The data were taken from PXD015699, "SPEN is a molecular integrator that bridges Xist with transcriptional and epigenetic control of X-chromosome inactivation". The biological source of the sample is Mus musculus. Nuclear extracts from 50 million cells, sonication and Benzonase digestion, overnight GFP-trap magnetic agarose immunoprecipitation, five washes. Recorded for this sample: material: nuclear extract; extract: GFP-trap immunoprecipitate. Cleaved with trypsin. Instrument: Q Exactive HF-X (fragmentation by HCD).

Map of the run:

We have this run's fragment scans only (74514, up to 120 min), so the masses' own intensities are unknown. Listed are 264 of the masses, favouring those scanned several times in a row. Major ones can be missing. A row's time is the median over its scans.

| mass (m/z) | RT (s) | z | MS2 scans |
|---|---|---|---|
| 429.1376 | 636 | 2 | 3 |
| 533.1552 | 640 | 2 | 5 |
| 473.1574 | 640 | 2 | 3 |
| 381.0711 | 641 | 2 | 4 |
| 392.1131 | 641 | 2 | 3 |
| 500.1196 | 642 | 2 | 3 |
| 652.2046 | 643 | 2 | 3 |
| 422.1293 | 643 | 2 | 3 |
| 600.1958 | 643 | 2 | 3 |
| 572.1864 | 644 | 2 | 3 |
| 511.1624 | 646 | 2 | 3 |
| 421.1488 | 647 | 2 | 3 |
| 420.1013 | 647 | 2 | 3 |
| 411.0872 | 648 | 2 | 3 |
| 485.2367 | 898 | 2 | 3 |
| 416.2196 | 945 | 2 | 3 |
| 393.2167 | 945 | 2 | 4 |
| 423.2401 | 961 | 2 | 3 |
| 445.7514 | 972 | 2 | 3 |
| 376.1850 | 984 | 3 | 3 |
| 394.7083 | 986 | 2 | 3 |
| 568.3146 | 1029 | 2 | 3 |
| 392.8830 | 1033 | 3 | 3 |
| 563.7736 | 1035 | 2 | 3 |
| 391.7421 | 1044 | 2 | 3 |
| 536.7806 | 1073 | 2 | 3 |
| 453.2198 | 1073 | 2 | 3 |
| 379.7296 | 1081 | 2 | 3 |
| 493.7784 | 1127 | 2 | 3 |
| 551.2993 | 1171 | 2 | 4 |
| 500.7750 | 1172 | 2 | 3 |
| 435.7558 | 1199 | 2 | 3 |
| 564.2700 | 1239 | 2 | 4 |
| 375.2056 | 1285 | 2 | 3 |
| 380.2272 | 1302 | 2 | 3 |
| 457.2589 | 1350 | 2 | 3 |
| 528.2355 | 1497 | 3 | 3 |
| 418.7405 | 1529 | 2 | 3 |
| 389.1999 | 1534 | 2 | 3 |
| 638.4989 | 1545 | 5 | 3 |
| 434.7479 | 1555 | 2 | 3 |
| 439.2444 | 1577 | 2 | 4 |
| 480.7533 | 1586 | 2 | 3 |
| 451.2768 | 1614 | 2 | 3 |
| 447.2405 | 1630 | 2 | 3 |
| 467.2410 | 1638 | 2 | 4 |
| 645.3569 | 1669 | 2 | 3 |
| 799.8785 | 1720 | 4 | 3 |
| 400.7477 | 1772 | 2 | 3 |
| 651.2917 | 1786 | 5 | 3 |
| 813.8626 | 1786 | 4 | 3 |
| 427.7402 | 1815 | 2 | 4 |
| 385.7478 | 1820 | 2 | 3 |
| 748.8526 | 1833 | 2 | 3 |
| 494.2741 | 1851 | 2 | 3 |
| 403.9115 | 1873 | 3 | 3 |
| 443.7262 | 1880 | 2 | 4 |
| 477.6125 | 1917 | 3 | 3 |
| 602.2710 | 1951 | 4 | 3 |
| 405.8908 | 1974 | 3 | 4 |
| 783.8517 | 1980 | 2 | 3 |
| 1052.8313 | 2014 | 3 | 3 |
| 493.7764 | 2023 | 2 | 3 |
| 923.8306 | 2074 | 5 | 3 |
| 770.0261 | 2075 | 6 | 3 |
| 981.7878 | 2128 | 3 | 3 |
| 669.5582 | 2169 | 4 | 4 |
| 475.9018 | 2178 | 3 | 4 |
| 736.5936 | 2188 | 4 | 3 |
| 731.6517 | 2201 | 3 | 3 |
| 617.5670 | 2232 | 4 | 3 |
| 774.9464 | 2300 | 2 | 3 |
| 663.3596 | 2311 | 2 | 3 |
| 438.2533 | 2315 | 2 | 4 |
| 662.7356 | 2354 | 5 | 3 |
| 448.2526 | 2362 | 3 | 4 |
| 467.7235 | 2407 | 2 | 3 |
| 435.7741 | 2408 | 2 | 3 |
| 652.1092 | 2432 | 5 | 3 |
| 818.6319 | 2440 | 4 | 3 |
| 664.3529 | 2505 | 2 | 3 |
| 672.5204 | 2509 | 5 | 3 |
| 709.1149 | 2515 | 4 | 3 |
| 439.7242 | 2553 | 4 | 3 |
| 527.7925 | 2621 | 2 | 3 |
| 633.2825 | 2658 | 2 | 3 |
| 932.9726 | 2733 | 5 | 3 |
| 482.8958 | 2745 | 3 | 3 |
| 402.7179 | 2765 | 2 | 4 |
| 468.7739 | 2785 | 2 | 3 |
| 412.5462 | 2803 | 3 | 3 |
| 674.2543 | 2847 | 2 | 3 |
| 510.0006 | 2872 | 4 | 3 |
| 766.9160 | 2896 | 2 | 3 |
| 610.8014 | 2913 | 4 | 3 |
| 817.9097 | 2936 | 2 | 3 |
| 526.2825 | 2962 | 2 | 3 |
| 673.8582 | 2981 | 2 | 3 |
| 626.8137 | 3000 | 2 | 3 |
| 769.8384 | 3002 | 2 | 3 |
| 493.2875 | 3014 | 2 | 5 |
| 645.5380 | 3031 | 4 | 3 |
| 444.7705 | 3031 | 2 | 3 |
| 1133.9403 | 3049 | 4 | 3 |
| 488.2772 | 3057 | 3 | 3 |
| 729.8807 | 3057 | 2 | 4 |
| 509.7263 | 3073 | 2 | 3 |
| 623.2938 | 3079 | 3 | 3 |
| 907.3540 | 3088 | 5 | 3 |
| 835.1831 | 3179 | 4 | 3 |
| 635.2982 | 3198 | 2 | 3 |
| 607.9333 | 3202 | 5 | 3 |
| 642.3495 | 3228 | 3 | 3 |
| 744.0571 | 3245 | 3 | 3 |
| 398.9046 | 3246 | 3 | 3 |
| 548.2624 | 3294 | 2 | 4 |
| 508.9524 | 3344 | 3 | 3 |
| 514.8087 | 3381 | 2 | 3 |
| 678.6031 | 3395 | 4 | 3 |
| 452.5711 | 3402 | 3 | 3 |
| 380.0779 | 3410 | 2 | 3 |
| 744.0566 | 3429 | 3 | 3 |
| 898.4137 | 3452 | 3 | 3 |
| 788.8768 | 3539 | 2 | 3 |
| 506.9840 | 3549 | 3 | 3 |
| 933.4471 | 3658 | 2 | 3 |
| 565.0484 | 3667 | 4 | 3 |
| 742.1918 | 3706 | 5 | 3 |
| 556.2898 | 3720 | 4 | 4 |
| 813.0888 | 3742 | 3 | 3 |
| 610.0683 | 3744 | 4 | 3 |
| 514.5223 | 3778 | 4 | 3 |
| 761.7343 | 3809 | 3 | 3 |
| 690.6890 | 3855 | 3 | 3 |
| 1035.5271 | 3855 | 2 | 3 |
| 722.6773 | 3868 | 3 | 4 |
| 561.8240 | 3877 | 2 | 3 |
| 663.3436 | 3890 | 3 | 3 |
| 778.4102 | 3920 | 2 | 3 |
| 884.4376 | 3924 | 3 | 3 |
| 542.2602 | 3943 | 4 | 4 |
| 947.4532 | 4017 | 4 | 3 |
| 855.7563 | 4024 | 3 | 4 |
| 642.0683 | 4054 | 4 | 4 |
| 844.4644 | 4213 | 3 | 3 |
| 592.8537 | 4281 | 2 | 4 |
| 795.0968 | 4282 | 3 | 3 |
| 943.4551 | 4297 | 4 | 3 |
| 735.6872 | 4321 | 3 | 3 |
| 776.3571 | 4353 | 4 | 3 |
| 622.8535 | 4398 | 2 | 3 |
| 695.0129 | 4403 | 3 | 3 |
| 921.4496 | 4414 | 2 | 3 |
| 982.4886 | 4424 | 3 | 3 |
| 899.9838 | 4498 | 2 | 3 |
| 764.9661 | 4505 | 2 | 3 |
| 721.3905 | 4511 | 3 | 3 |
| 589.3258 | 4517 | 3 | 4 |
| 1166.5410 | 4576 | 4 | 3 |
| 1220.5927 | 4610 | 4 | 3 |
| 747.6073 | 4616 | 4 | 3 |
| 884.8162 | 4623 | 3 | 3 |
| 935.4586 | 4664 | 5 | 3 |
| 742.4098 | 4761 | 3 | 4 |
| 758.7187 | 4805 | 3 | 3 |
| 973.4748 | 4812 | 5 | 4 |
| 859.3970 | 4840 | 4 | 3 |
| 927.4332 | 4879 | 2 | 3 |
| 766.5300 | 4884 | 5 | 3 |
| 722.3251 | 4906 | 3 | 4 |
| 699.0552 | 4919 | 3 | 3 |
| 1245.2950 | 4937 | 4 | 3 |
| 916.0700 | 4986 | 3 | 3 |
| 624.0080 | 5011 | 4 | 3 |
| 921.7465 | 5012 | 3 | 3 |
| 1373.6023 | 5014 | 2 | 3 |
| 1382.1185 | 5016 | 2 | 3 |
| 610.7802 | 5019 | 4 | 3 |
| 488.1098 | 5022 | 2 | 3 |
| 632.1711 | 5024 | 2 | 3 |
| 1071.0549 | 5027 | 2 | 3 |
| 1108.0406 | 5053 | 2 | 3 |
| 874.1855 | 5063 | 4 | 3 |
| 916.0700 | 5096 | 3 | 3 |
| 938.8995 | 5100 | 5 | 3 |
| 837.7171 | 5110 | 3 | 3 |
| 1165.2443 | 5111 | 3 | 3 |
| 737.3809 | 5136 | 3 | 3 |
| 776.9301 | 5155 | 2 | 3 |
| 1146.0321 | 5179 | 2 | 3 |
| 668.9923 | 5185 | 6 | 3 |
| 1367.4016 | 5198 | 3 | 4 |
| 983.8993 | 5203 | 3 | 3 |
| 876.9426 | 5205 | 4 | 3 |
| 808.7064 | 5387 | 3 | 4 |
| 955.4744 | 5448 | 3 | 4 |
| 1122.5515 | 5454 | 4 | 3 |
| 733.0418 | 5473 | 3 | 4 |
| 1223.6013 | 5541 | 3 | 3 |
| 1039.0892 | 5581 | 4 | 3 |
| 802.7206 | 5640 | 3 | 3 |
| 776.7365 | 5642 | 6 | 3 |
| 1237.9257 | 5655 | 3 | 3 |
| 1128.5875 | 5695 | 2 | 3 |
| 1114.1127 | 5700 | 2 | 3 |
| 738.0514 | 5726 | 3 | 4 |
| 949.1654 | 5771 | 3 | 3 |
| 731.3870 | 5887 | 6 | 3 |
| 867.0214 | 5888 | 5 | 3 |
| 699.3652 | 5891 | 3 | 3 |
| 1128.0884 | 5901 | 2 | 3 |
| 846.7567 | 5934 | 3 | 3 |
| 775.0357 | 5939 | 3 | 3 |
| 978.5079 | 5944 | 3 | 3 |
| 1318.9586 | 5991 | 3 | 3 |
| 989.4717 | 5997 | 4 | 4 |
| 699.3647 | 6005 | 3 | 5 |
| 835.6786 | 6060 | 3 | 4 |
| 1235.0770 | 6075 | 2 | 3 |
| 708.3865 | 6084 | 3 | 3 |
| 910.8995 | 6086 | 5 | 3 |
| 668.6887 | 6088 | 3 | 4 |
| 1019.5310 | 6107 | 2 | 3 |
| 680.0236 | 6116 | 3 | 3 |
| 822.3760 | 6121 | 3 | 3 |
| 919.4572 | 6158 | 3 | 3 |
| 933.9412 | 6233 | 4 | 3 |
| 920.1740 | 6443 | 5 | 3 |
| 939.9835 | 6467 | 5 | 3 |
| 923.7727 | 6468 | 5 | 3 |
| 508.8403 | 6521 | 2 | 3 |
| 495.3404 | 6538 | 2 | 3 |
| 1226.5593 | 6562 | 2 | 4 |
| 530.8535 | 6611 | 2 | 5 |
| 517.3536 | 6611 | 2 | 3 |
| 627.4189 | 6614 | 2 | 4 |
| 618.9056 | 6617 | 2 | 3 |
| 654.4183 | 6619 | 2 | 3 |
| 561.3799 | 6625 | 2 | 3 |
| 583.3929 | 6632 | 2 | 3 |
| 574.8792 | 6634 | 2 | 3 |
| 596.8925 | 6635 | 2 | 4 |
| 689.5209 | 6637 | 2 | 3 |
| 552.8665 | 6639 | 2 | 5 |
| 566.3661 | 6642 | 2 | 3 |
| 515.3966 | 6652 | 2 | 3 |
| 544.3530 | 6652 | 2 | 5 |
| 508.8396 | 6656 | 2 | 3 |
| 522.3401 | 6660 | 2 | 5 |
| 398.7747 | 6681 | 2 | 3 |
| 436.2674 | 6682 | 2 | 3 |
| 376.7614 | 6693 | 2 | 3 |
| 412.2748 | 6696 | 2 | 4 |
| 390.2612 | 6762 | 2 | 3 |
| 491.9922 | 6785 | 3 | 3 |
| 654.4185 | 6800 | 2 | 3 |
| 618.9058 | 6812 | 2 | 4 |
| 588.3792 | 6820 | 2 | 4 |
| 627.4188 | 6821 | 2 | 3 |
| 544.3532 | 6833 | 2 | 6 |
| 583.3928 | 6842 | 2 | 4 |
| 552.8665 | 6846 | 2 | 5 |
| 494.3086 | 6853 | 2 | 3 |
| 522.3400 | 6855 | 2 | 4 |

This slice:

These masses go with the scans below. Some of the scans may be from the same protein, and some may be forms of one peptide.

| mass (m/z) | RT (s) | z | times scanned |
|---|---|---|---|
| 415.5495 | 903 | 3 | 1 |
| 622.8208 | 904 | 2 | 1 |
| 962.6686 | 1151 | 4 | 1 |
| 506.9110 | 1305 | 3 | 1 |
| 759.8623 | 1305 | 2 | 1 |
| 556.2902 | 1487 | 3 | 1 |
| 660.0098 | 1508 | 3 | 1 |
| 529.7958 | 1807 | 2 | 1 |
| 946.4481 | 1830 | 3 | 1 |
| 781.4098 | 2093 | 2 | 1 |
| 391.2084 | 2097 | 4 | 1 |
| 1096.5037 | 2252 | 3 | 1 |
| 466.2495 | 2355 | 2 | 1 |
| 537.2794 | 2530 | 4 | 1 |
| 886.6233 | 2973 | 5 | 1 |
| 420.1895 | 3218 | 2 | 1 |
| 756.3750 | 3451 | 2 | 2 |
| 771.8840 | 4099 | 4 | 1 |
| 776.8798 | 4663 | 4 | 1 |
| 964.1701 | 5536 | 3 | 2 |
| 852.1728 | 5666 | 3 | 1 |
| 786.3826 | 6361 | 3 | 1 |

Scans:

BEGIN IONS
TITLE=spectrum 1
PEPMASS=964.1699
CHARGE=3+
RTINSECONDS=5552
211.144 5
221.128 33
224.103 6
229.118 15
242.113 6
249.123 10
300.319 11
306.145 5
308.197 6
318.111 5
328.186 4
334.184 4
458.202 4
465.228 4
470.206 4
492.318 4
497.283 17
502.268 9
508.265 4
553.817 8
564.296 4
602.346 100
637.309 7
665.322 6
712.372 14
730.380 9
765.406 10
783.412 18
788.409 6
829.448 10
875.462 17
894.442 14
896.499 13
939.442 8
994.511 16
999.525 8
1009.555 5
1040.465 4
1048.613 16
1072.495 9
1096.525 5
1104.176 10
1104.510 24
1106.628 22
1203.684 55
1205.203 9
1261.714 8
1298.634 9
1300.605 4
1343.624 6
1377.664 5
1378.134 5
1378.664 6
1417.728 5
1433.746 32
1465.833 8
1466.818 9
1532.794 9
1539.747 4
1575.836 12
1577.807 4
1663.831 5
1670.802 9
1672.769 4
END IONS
Ions assigned: no ion series assigned
Best match: not identified
Seems to contain ions of: TFGEMADAFKSDYFNMPVHMVPTELVEKEFWR, 4+, precursor 963.71. Ions: 249.12 [b2] | 306.15 [b3] | 508.27 [y3] | 637.31 [y4] | 765.41 [y5] | 894.44 [y6] | 1433.75 [y11]

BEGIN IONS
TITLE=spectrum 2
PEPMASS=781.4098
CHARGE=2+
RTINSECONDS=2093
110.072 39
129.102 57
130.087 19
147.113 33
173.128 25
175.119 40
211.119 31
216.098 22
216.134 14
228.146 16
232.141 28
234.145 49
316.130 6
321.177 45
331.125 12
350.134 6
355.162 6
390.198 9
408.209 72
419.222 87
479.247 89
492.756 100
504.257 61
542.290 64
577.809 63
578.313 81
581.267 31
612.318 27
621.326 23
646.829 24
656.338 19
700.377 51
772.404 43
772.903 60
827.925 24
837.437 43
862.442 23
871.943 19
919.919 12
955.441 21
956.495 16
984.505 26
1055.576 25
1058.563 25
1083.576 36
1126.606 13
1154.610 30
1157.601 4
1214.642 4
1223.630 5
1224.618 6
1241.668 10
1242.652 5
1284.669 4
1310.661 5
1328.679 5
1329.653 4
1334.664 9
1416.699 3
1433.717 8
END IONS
Ions assigned: 110.07 [Imm-H] | 129.10 [y1-H2O] | 130.09 [y1-NH3] | 147.11 [y1] | 211.12 [b2-NH3] | 216.13 [y2-H2O] | 228.15 [b2] | 234.15 [y2] | 321.18 [y3] | 390.20 [y4-H2O] | 408.21 [y4] | 419.22 [b7++] | 479.25 [y5] | 492.76 [b8++] | 504.26 [b4] | 542.29 [b9++] | 577.81 [b10++] | 578.31 [y6] | 612.32 [b11-H2O++] | 621.33 [b11++] | 700.38 [b6] | 772.40 [parent-H2O++] | 772.90 [parent-NH3++] | 837.44 [b7] | 862.44 [y8] | 984.51 [b8] | 1055.58 [a9] | 1058.56 [y10] | 1083.58 [b9] | 1154.61 [b10] | 1223.63 [b11-H2O] | 1224.62 [b11-NH3] | 1310.66 [b12-H2O] | 1328.68 [b12] | 1334.66 [y12]
Best match: ARFEPVHFVASSSK (prob. 0.99)

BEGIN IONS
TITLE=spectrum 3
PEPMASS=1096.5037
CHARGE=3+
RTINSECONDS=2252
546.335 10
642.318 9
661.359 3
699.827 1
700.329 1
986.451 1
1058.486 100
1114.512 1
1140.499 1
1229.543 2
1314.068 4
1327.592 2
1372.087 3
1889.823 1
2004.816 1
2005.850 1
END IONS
Ions assigned: no ion series assigned
Best match: none found

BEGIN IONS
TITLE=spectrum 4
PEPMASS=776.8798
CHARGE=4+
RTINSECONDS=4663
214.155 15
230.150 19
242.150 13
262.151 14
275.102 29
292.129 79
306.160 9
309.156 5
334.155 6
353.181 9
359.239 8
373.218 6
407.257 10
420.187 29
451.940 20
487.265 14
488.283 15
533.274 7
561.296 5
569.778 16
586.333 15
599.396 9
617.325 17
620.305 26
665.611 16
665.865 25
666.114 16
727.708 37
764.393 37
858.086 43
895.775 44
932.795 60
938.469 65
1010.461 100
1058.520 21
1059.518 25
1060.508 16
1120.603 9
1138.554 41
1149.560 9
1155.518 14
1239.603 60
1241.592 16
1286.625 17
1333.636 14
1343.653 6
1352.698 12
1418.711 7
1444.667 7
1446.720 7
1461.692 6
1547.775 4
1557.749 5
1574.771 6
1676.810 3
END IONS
Ions assigned: 214.16 [int QL-CO] | 230.15 [int TK] | 242.15 [int QL] | 275.10 [b2-NH3] | 292.13 [b2] | 359.24 [y3] | 420.19 [b3] | 488.28 [y4] | 533.27 [b4] | 569.78 [y9++] | 617.33 [y5] | 620.31 [y10++] | 727.71 [y19+++] | 764.39 [y6] | 858.09 [y22+++] | 895.78 [y23+++] | 938.47 [y24+++] | 1010.46 [y8] | 1138.55 [y9] | 1239.60 [y10] | 1286.63 [y22++] | 1352.70 [y11]
Best match: YQQLFEDIRGQSDTAITKDMFEEALR (prob. 0.90)

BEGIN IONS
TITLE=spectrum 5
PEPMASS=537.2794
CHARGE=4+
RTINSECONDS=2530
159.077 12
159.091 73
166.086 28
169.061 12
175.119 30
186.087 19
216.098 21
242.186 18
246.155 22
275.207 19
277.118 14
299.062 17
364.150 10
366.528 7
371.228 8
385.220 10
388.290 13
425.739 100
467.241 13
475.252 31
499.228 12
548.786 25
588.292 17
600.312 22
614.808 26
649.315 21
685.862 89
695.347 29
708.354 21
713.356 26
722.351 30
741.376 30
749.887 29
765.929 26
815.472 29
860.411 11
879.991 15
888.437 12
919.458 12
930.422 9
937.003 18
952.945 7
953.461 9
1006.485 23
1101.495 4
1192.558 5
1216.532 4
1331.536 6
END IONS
Ions assigned: 159.09 [Imm-W] | 242.19 [b2] | 275.21 [y2] | 371.23 [b3] | 388.29 [y3] | 888.44 [y15++] | 919.46 [y7] | 1006.49 [y8] | 1192.56 [y9]
Best match: IKEGSSRPVWSDDDWLKK (prob. 0.90)

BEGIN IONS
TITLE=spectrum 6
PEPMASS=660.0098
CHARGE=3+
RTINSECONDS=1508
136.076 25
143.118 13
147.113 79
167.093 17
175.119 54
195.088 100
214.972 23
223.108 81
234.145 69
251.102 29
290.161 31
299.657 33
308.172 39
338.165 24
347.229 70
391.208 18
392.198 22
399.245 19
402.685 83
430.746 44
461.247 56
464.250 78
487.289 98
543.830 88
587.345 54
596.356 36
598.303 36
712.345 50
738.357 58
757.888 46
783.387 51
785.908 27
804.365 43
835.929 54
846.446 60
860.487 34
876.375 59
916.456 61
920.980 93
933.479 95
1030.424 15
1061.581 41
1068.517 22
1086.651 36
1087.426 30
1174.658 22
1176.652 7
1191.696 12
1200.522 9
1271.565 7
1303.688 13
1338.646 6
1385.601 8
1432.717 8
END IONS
Ions assigned: 136.08 [Imm-Y] | 147.11 [y1] | 167.09 [a2] | 195.09 [b2] | 290.16 [b3-H2O] | 308.17 [b3] | 338.17 [b6++] | 391.21 [b4-H2O] | 402.69 [b7++] | 464.25 [y4] | 757.89 [b13++] | 804.37 [b7] | 835.93 [y14++] | 846.45 [y7] | 916.46 [b16++] | 920.98 [y16++] | 933.48 [y8] | 1061.58 [y9] | 1174.66 [y10]
Best match: HGLTHEELKSPREPGYK (prob. 0.99)
Likely also present: KNRPNLHILSK, 2+, precursor 660.40. Ions: 234.15 [y2] | 347.23 [y3] | 399.25 [b3] | 860.49 [b7] | 1086.65 [b9] | 1191.70 [y10]

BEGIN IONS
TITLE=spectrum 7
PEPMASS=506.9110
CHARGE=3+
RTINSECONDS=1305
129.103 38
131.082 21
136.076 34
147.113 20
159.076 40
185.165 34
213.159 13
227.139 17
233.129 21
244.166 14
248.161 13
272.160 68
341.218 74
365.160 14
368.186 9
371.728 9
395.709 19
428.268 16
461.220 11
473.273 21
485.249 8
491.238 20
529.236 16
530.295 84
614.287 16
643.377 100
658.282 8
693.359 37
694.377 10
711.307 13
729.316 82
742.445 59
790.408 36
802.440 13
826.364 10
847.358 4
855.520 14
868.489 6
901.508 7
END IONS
Ions assigned: 129.10 [y1-H2O] | 136.08 [Imm-Y] | 147.11 [y1] | 248.16 [y2] | 365.16 [b6++] | 395.71 [y7++] | 473.27 [y4] | 485.25 [b4] | 529.24 [int RQED] | 530.30 [y5] | 614.29 [b5] | 693.36 [y6] | 711.31 [b6-H2O] | 729.32 [b6] | 790.41 [y7] | 826.36 [b7]
Best match: AERQEDPYGPQTK (prob. 0.99)
Likely also present: SALVSSKPPK, 2+, precursor 507.30. Ions: 159.08 [b2] | 244.17 [y2] | 272.16 [b3] | 341.22 [y3] | 643.38 [y6] | 742.45 [y7]

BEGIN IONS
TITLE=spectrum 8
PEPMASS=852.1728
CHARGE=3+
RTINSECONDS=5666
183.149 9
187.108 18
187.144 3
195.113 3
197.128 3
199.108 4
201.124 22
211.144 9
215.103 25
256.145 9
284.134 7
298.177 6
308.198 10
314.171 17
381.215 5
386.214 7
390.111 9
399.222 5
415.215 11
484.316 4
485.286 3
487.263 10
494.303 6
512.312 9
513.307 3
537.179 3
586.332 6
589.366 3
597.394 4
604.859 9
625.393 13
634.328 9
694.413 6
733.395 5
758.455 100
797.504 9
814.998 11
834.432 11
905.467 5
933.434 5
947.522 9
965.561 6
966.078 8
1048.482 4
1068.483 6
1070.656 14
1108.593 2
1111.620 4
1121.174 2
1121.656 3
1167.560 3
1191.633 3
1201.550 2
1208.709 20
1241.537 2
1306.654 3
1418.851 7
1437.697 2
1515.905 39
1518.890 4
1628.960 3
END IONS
Ions assigned: 183.15 [int PL-CO] | 187.11 [a2] | 195.11 [int PP] | 199.11 [int TP] | 201.12 [int VT] | 211.14 [int PL] | 215.10 [b2] | 298.18 [int VTP] | 308.20 [int LPP] | 314.17 [b3] | 399.22 [int TPLS] | 415.22 [b4] | 512.31 [int PLSTL] | 604.86 [y11++] | 625.39 [int PLSTLL] | 758.46 [y14++] | 797.50 [y7] | 815.00 [y15++] | 1070.66 [y20++] | 1121.17 [y21++] | 1208.71 [y11] | 1418.85 [y13] | 1515.91 [y14]
Best match: DVVTPLSTLLPPIPNSIPLRGQVK (prob. 0.90)

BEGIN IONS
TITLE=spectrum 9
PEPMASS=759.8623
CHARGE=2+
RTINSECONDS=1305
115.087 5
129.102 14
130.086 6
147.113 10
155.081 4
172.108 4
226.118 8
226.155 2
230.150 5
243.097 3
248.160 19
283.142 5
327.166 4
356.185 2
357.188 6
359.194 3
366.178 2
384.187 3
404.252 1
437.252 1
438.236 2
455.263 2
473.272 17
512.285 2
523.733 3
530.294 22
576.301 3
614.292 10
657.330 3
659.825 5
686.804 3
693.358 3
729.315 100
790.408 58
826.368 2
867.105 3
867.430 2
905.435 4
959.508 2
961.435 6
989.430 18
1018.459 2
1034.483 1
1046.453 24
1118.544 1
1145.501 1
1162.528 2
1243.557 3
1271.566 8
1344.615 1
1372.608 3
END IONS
The same neutral mass as scan 7, at another charge and at about the same time. The peaks in common include scan 7's b6, b7, y1, y2, y4, y5, y6 and y7.
Ions assigned: 129.10 [y1-H2O] | 130.09 [y1-NH3] | 147.11 [y1] | 155.08 [int GP] | 226.12 [int PQ] | 230.15 [y2-H2O] | 248.16 [y2] | 283.14 [int GPQ] | 327.17 [int PQT] | 357.19 [b3] | 359.19 [y3-NH3] | 384.19 [int GPQT] | 455.26 [y4-H2O] | 473.27 [y4] | 512.29 [y5-H2O] | 523.73 [b9++] | 530.29 [y5] | 614.29 [b5] | 659.83 [y11++] | 686.80 [b12++] | 693.36 [y6] | 729.32 [b6] | 790.41 [y7] | 826.37 [b7] | 905.44 [y8] | 961.44 [a8] | 989.43 [b8] | 1018.46 [a9] | 1034.48 [y9] | 1046.45 [b9] | 1145.50 [y10-NH3] | 1162.53 [y10] | 1271.57 [b11] | 1344.62 [a12] | 1372.61 [b12]
Best match: AERQEDPYGPQTK (prob. 0.99)

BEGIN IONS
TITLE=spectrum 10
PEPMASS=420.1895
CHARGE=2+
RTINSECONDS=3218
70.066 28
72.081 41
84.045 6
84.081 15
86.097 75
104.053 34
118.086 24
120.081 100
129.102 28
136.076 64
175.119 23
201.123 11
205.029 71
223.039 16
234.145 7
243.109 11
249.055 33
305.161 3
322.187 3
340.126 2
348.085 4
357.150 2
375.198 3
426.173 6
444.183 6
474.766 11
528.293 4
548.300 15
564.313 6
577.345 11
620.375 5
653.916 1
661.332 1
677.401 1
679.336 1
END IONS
Ions assigned: 72.08 [Imm-V] | 84.05 [Imm-Q-NH3] | 104.05 [Imm-M] | 118.09 [y1] | 120.08 [Imm-F] | 243.11 [b2] | 340.13 [b3-NH3] | 357.15 [b3] | 426.17 [b4-H2O] | 444.18 [b4]
Best match: NQNSFMV (prob. 0.85)

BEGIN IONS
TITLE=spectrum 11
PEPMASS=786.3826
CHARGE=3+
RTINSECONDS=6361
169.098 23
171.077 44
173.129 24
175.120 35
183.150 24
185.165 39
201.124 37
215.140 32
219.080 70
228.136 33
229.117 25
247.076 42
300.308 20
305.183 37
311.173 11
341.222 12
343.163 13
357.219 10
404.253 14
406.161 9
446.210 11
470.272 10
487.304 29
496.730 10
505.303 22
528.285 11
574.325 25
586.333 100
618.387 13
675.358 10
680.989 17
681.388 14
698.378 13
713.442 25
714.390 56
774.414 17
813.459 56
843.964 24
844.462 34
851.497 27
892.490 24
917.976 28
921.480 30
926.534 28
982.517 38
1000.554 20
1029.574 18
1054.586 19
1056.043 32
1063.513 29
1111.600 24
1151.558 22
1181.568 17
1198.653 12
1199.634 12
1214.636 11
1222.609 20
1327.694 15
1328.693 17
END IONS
Ions assigned: 219.08 [a2] | 247.08 [b2] | 305.18 [y3] | 404.25 [y4] | 406.16 [int FEE] | 470.27 [int EALR] | 496.73 [b8++] | 505.30 [y5] | 618.39 [y6] | 844.46 [y16-H2O++] | 917.98 [y17++] | 982.52 [y18++] | 1056.04 [y19++] | 1181.57 [y11]
Best match: DMFEEALRALADDDFLTVTGK (prob. 0.90)

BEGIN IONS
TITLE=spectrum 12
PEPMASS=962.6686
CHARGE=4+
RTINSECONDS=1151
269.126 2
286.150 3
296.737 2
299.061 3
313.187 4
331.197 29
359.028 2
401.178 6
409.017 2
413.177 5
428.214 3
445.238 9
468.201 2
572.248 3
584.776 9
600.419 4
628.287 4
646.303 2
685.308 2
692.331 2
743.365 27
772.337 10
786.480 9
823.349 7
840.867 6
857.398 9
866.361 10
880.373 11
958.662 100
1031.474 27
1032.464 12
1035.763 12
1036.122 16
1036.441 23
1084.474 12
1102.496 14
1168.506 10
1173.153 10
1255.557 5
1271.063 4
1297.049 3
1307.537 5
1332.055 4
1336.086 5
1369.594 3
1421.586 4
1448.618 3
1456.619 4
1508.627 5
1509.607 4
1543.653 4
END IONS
Ions assigned: 269.13 [b2-NH3] | 286.15 [b2] | 313.19 [y3-H2O] | 331.20 [y3] | 401.18 [b3] | 413.18 [int NPSN] | 428.21 [y4-NH3] | 445.24 [y4] | 468.20 [b9-H2O++] | 584.78 [y11++] | 628.29 [y12++] | 646.30 [y6] | 685.31 [y13++] | 743.37 [y7] | 772.34 [y15++] | 823.35 [b15++] | 840.87 [y16++] | 857.40 [y8] | 866.36 [b8] | 880.37 [b16++] | 1031.47 [y10] | 1035.76 [b29+++] | 1084.47 [b20++] | 1173.15 [b33+++] | 1255.56 [y12] | 1271.06 [y24++] | 1297.05 [b24++] | 1307.54 [b12] | 1332.06 [b25-NH3++] | 1369.59 [y13] | 1421.59 [b13] | 1456.62 [y14] | 1508.63 [b14] | 1543.65 [y15]
Best match: ERDGGTSYSPQENSHNHSALHSSNSHSSNPSNNPSK (prob. 0.99)

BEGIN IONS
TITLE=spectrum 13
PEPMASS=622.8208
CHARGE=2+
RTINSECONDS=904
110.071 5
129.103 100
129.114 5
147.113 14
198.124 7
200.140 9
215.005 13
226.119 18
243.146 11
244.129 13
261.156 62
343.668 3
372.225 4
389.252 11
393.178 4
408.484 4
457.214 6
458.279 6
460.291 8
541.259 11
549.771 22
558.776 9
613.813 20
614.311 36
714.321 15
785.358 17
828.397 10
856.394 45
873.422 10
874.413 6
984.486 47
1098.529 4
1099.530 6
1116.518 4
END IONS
Ions assigned: 129.10 [y1-H2O] | 129.11 [a1] | 147.11 [y1] | 200.14 [int AK] | 243.15 [y2-H2O] | 244.13 [y2-NH3] | 261.16 [y2] | 372.23 [y3-NH3] | 389.25 [y3] | 393.18 [b7++] | 457.21 [b4] | 460.29 [y4] | 541.26 [b10-NH3++] | 549.77 [b10++] | 613.81 [parent-H2O++] | 614.31 [parent-NH3++] | 714.32 [b6] | 785.36 [b7] | 828.40 [a8] | 856.39 [b8] | 984.49 [b9] | 1098.53 [b10]
Best match: RGNEQEAAKNK (prob. 0.99)

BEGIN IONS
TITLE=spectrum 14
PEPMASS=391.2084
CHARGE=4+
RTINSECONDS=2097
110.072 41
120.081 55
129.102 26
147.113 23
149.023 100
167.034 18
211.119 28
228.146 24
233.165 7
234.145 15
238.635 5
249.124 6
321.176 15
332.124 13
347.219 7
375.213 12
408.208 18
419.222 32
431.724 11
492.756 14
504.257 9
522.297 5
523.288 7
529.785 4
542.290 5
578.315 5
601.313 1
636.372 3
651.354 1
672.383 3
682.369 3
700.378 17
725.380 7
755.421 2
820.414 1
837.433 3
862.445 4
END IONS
Same neutral mass as scan 2, at another charge and at about the same time. Shared peaks include scan 2's b8++, b9++, y1, y2, y3, y4, y6 and y8.
Ions assigned: 110.07 [Imm-H] | 120.08 [Imm-F] | 129.10 [y1-H2O] | 147.11 [y1] | 211.12 [b2-NH3] | 228.15 [b2] | 234.15 [y2] | 321.18 [y3] | 347.22 [a3] | 375.21 [b3] | 408.21 [y4] | 419.22 [b7++] | 431.72 [y8++] | 492.76 [b8++] | 504.26 [b4] | 529.79 [y10++] | 542.29 [b9++] | 578.32 [y6] | 601.31 [b5] | 672.38 [a6] | 682.37 [b6-H2O] | 700.38 [b6] | 725.38 [y7] | 820.41 [b7-NH3] | 837.43 [b7] | 862.45 [y8]
Best match: ARFEPVHFVASSSK (prob. 0.99)

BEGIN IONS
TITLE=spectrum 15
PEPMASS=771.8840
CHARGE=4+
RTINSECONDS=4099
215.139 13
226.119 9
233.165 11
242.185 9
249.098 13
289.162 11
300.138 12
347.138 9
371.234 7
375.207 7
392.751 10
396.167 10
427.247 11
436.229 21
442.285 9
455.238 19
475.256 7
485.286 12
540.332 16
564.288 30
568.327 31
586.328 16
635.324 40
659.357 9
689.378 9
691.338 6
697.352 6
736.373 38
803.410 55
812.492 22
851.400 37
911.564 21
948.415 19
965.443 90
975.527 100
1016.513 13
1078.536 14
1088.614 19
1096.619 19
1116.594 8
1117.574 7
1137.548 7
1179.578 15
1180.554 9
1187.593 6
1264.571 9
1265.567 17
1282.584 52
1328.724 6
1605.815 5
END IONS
Ions assigned: 215.14 [int TL] | 226.12 [b2-H2O] | 242.19 [int IK] | 289.16 [y2] | 300.14 [int PVC] | 436.23 [y3] | 564.29 [y4] | 635.32 [y5] | 659.36 [b11++] | 691.34 [y12++] | 736.37 [y6] | 803.41 [b14++] | 812.49 [b7] | 851.40 [y7] | 911.56 [b8] | 948.42 [y8-NH3] | 965.44 [y8] | 1078.54 [y9] | 1179.58 [y10] | 1264.57 [y11-H2O] | 1265.57 [y11-NH3] | 1282.58 [y11] | 1605.82 [b14]
Best match: KDIKDLVVYENSSNPVCTLNDTAQFNR as its M+1 isotope (prob. 0.99)

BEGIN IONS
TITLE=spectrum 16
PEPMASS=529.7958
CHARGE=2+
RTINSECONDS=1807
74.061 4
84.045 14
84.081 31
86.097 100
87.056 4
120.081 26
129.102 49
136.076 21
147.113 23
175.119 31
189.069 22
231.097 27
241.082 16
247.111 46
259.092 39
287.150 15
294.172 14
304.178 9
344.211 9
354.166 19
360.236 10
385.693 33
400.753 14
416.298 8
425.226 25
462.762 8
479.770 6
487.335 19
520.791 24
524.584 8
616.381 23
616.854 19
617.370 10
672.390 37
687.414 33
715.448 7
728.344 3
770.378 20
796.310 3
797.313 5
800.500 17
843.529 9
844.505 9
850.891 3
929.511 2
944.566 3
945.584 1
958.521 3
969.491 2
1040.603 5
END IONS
Ions assigned: 84.05 [Imm-E-H2O] | 84.08 [Imm-K-NH3] | 86.10 [Imm-L/I] | 129.10 [y1-H2O] | 147.11 [y1] | 231.10 [a2] | 241.08 [b2-H2O] | 259.09 [b2] | 344.21 [y6++] | 354.17 [b3-H2O] | 400.75 [y7++] | 416.30 [y3] | 487.34 [y4] | 520.79 [parent-H2O++] | 616.38 [y5] | 687.41 [y6] | 800.50 [y7]
Best match: EELAEALRK (prob. 0.99)

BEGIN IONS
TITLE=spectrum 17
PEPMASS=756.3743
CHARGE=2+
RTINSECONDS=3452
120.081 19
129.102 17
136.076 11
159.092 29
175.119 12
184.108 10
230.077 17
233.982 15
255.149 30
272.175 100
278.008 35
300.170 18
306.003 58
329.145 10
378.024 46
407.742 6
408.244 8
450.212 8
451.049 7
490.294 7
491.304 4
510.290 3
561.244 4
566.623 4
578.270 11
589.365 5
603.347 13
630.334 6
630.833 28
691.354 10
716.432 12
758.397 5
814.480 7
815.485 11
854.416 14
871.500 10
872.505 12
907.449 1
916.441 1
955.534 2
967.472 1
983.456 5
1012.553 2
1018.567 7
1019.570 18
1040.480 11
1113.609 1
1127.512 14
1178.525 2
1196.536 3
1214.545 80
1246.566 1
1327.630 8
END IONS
Ions assigned: no ion series assigned
Best match: unidentified

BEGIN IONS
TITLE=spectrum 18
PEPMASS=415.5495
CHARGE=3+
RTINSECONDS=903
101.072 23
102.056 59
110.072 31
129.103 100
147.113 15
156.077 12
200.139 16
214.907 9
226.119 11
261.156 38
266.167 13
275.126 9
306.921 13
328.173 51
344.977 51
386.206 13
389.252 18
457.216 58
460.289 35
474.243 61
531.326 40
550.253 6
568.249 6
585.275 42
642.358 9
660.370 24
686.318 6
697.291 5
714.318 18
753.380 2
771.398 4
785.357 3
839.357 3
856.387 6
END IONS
The same neutral mass as scan 13, in a different charge state and at about the same time. The peaks in common include that scan's b4, b6, b7, b8, y1, y2, y3 and y4.
Ions assigned: 101.07 [Imm-Q] | 102.06 [Imm-E] | 129.10 [y1-H2O] | 147.11 [y1] | 156.08 [b3-NH3++] | 200.14 [int AK] | 261.16 [y2] | 266.17 [y5++] | 328.17 [b3] | 386.21 [y7-NH3++] | 389.25 [y3] | 457.22 [b4] | 460.29 [y4] | 531.33 [y5] | 568.25 [b5-NH3] | 585.28 [b5] | 642.36 [y6-H2O] | 660.37 [y6] | 686.32 [a6] | 697.29 [b6-NH3] | 714.32 [b6] | 771.40 [y7-NH3] | 785.36 [b7] | 856.39 [b8]
Best match: RGNEQEAAKNK (prob. 0.99)

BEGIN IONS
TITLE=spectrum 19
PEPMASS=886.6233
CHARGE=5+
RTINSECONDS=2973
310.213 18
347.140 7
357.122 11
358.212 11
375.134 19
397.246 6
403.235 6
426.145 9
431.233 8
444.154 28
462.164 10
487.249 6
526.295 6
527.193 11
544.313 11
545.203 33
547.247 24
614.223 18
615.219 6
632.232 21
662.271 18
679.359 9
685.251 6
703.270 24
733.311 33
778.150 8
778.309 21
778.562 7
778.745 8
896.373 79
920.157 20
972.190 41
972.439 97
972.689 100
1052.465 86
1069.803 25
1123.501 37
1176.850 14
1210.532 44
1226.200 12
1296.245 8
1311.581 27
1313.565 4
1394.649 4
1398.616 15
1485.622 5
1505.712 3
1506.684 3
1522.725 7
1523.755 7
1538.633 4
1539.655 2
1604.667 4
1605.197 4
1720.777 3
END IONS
Ions assigned: no ion series assigned
Best match: unknown

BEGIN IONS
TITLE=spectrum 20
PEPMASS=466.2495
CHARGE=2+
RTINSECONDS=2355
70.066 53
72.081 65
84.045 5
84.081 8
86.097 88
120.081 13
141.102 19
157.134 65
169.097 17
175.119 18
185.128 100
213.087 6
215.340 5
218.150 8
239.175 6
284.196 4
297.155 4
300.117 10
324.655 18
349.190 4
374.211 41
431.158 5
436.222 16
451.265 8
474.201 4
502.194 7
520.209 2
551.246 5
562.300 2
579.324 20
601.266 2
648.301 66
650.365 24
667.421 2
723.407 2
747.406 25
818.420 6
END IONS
Ions assigned: 70.07 [Imm-P] | 72.08 [Imm-V] | 84.08 [Imm-K-NH3] | 86.10 [Imm-L/I] | 157.13 [a2] | 185.13 [b2] | 213.09 [int PD] | 218.15 [y2] | 284.20 [b3] | 300.12 [int PDS] | 324.66 [y6++] | 349.19 [y3] | 431.16 [int PDSM] | 436.22 [y4] | 502.19 [int PDSMA] | 551.25 [y5] | 648.30 [y6]
Best match: LAVPDSMAK (prob. 0.75)

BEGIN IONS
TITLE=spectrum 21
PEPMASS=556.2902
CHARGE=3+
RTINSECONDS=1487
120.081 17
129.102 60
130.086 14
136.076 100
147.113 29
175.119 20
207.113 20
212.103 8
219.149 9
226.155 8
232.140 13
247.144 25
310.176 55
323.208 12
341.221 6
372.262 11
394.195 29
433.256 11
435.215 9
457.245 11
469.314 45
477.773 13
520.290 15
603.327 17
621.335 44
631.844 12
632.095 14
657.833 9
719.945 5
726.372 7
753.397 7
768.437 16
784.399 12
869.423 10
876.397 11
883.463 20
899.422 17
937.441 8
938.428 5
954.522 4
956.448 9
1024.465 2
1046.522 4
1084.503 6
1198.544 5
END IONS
Ions assigned: 129.10 [y1-H2O] | 130.09 [y1-NH3] | 136.08 [Imm-Y] | 147.11 [y1] | 212.10 [int NP] | 226.16 [int PK] | 323.21 [int PPK] | 372.26 [y3] | 433.26 [b3] | 469.31 [y4] | 520.29 [b4] | 603.33 [b5-H2O] | 621.34 [b5] | 768.44 [y7] | 784.40 [b6] | 883.46 [y8] | 899.42 [b7] | 938.43 [b8-H2O] | 956.45 [b8] | 1046.52 [y9] | 1084.50 [b9] | 1198.54 [b10]
Best match: RYLSTYDGQNPPKK (prob. 0.99)

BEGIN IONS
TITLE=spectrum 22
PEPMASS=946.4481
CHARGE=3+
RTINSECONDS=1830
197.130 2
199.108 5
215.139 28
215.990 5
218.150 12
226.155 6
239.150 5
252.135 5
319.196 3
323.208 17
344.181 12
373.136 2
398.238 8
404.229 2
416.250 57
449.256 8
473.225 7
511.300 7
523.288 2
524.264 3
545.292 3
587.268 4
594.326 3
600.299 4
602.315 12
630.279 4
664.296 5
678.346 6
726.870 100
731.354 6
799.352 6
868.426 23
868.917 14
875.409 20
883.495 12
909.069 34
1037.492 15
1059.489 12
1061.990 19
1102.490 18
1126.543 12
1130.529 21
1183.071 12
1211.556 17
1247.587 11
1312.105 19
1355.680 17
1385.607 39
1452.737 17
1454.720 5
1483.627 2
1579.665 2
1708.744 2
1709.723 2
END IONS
Ions assigned: 197.13 [b2-H2O] | 199.11 [int PT] | 215.14 [b2] | 218.15 [y2] | 226.16 [int PK] | 319.20 [y3] | 323.21 [int PPK] | 344.18 [b3] | 373.14 [int EEN] | 398.24 [y4-H2O] | 416.25 [y4] | 473.23 [b4] | 523.29 [int PPKAE] | 545.29 [y5] | 587.27 [b5] | 594.33 [int PPKAEA] | 602.32 [y6] | 678.35 [y13++] | 726.87 [y14++] | 731.35 [y7] | 868.43 [y17++] | 1059.49 [y10] | 1061.99 [y20++] | 1102.49 [b9] | 1130.53 [y11] | 1183.07 [y22++] | 1211.56 [b22++] | 1247.59 [y23++] | 1312.11 [y24++] | 1355.68 [y13] | 1385.61 [b12] | 1452.74 [y14]
Best match: TLEENKEEEGPEPPKAEAQEGEPTAK (prob. 0.99)

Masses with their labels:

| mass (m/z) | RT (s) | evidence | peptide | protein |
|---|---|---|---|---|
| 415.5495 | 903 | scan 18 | RGNEQEAAKNK | Thrap3 |
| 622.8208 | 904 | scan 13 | RGNEQEAAKNK | Thrap3 |
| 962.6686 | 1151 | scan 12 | ERDGGTSYSPQENSHNHSALHSSNSHSSNPSNNPSK | Wac |
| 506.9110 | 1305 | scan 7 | AERQEDPYGPQTK | Nkrf |
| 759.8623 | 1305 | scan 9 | AERQEDPYGPQTK | Nkrf |
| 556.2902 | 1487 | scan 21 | RYLSTYDGQNPPKK | Nkrf |
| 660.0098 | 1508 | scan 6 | HGLTHEELKSPREPGYK | Thrap3 |
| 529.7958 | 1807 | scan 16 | EELAEALRK | Mcm4 |
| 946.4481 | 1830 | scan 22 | TLEENKEEEGPEPPKAEAQEGEPTAK | Ppie |
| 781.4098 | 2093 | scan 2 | ARFEPVHFVASSSK | Nkrf |
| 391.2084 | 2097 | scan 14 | ARFEPVHFVASSSK | Nkrf |
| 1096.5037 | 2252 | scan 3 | no label | - |
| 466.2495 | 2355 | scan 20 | LAVPDSMAK (uncertain) | - |
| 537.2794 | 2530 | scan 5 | IKEGSSRPVWSDDDWLKK | Ppie |
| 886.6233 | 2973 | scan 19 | no label | - |
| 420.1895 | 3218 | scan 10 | NQNSFMV | Wac |
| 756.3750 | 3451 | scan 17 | no label | - |
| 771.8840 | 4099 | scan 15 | KDIKDLVVYENSSNPVCTLNDTAQFNR as its M+1 isotope | Nkrf |
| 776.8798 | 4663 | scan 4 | YQQLFEDIRGQSDTAITKDMFEEALR | Mcm4 |
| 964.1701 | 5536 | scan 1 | no label | - |
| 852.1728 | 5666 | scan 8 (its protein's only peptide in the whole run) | DVVTPLSTLLPPIPNSIPLRGQVK | Zc3h18 (rests on one peptide) |
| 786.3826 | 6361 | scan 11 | DMFEEALRALADDDFLTVTGK | Mcm4 |

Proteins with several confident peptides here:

- Scans 2, 7, 9, 14, 15 and 21: 4 peptides of NF-kappa-B-repressing factor (Nkrf, Q8BY02). These scans cover residues 32-45, 55-81 and 437-463 of its 690 residues.
- Scans 4, 11 and 16: 3 peptides of DNA replication licensing factor MCM4 (Mcm4, P49717). These scans cover residues 798-806 and 819-857 of its 862 residues.
- Scans 5 and 22: 2 peptides of Peptidyl-prolyl cis-trans isomerase E (Ppie, Q9QZH3). These scans cover residues 87-104 and 109-134 of its 301 residues.
- Scans 6, 13 and 18: 2 peptides of Thyroid hormone receptor-associated protein 3 (Thrap3, Q569Z6). These scans cover residues 657-667 and 686-702 of its 951 residues.
- Scans 10 and 12: 2 peptides of WW domain-containing adapter protein with coiled-coil (Wac, Q924H7). These scans cover residues 88-123 and 640-646 of its 646 residues.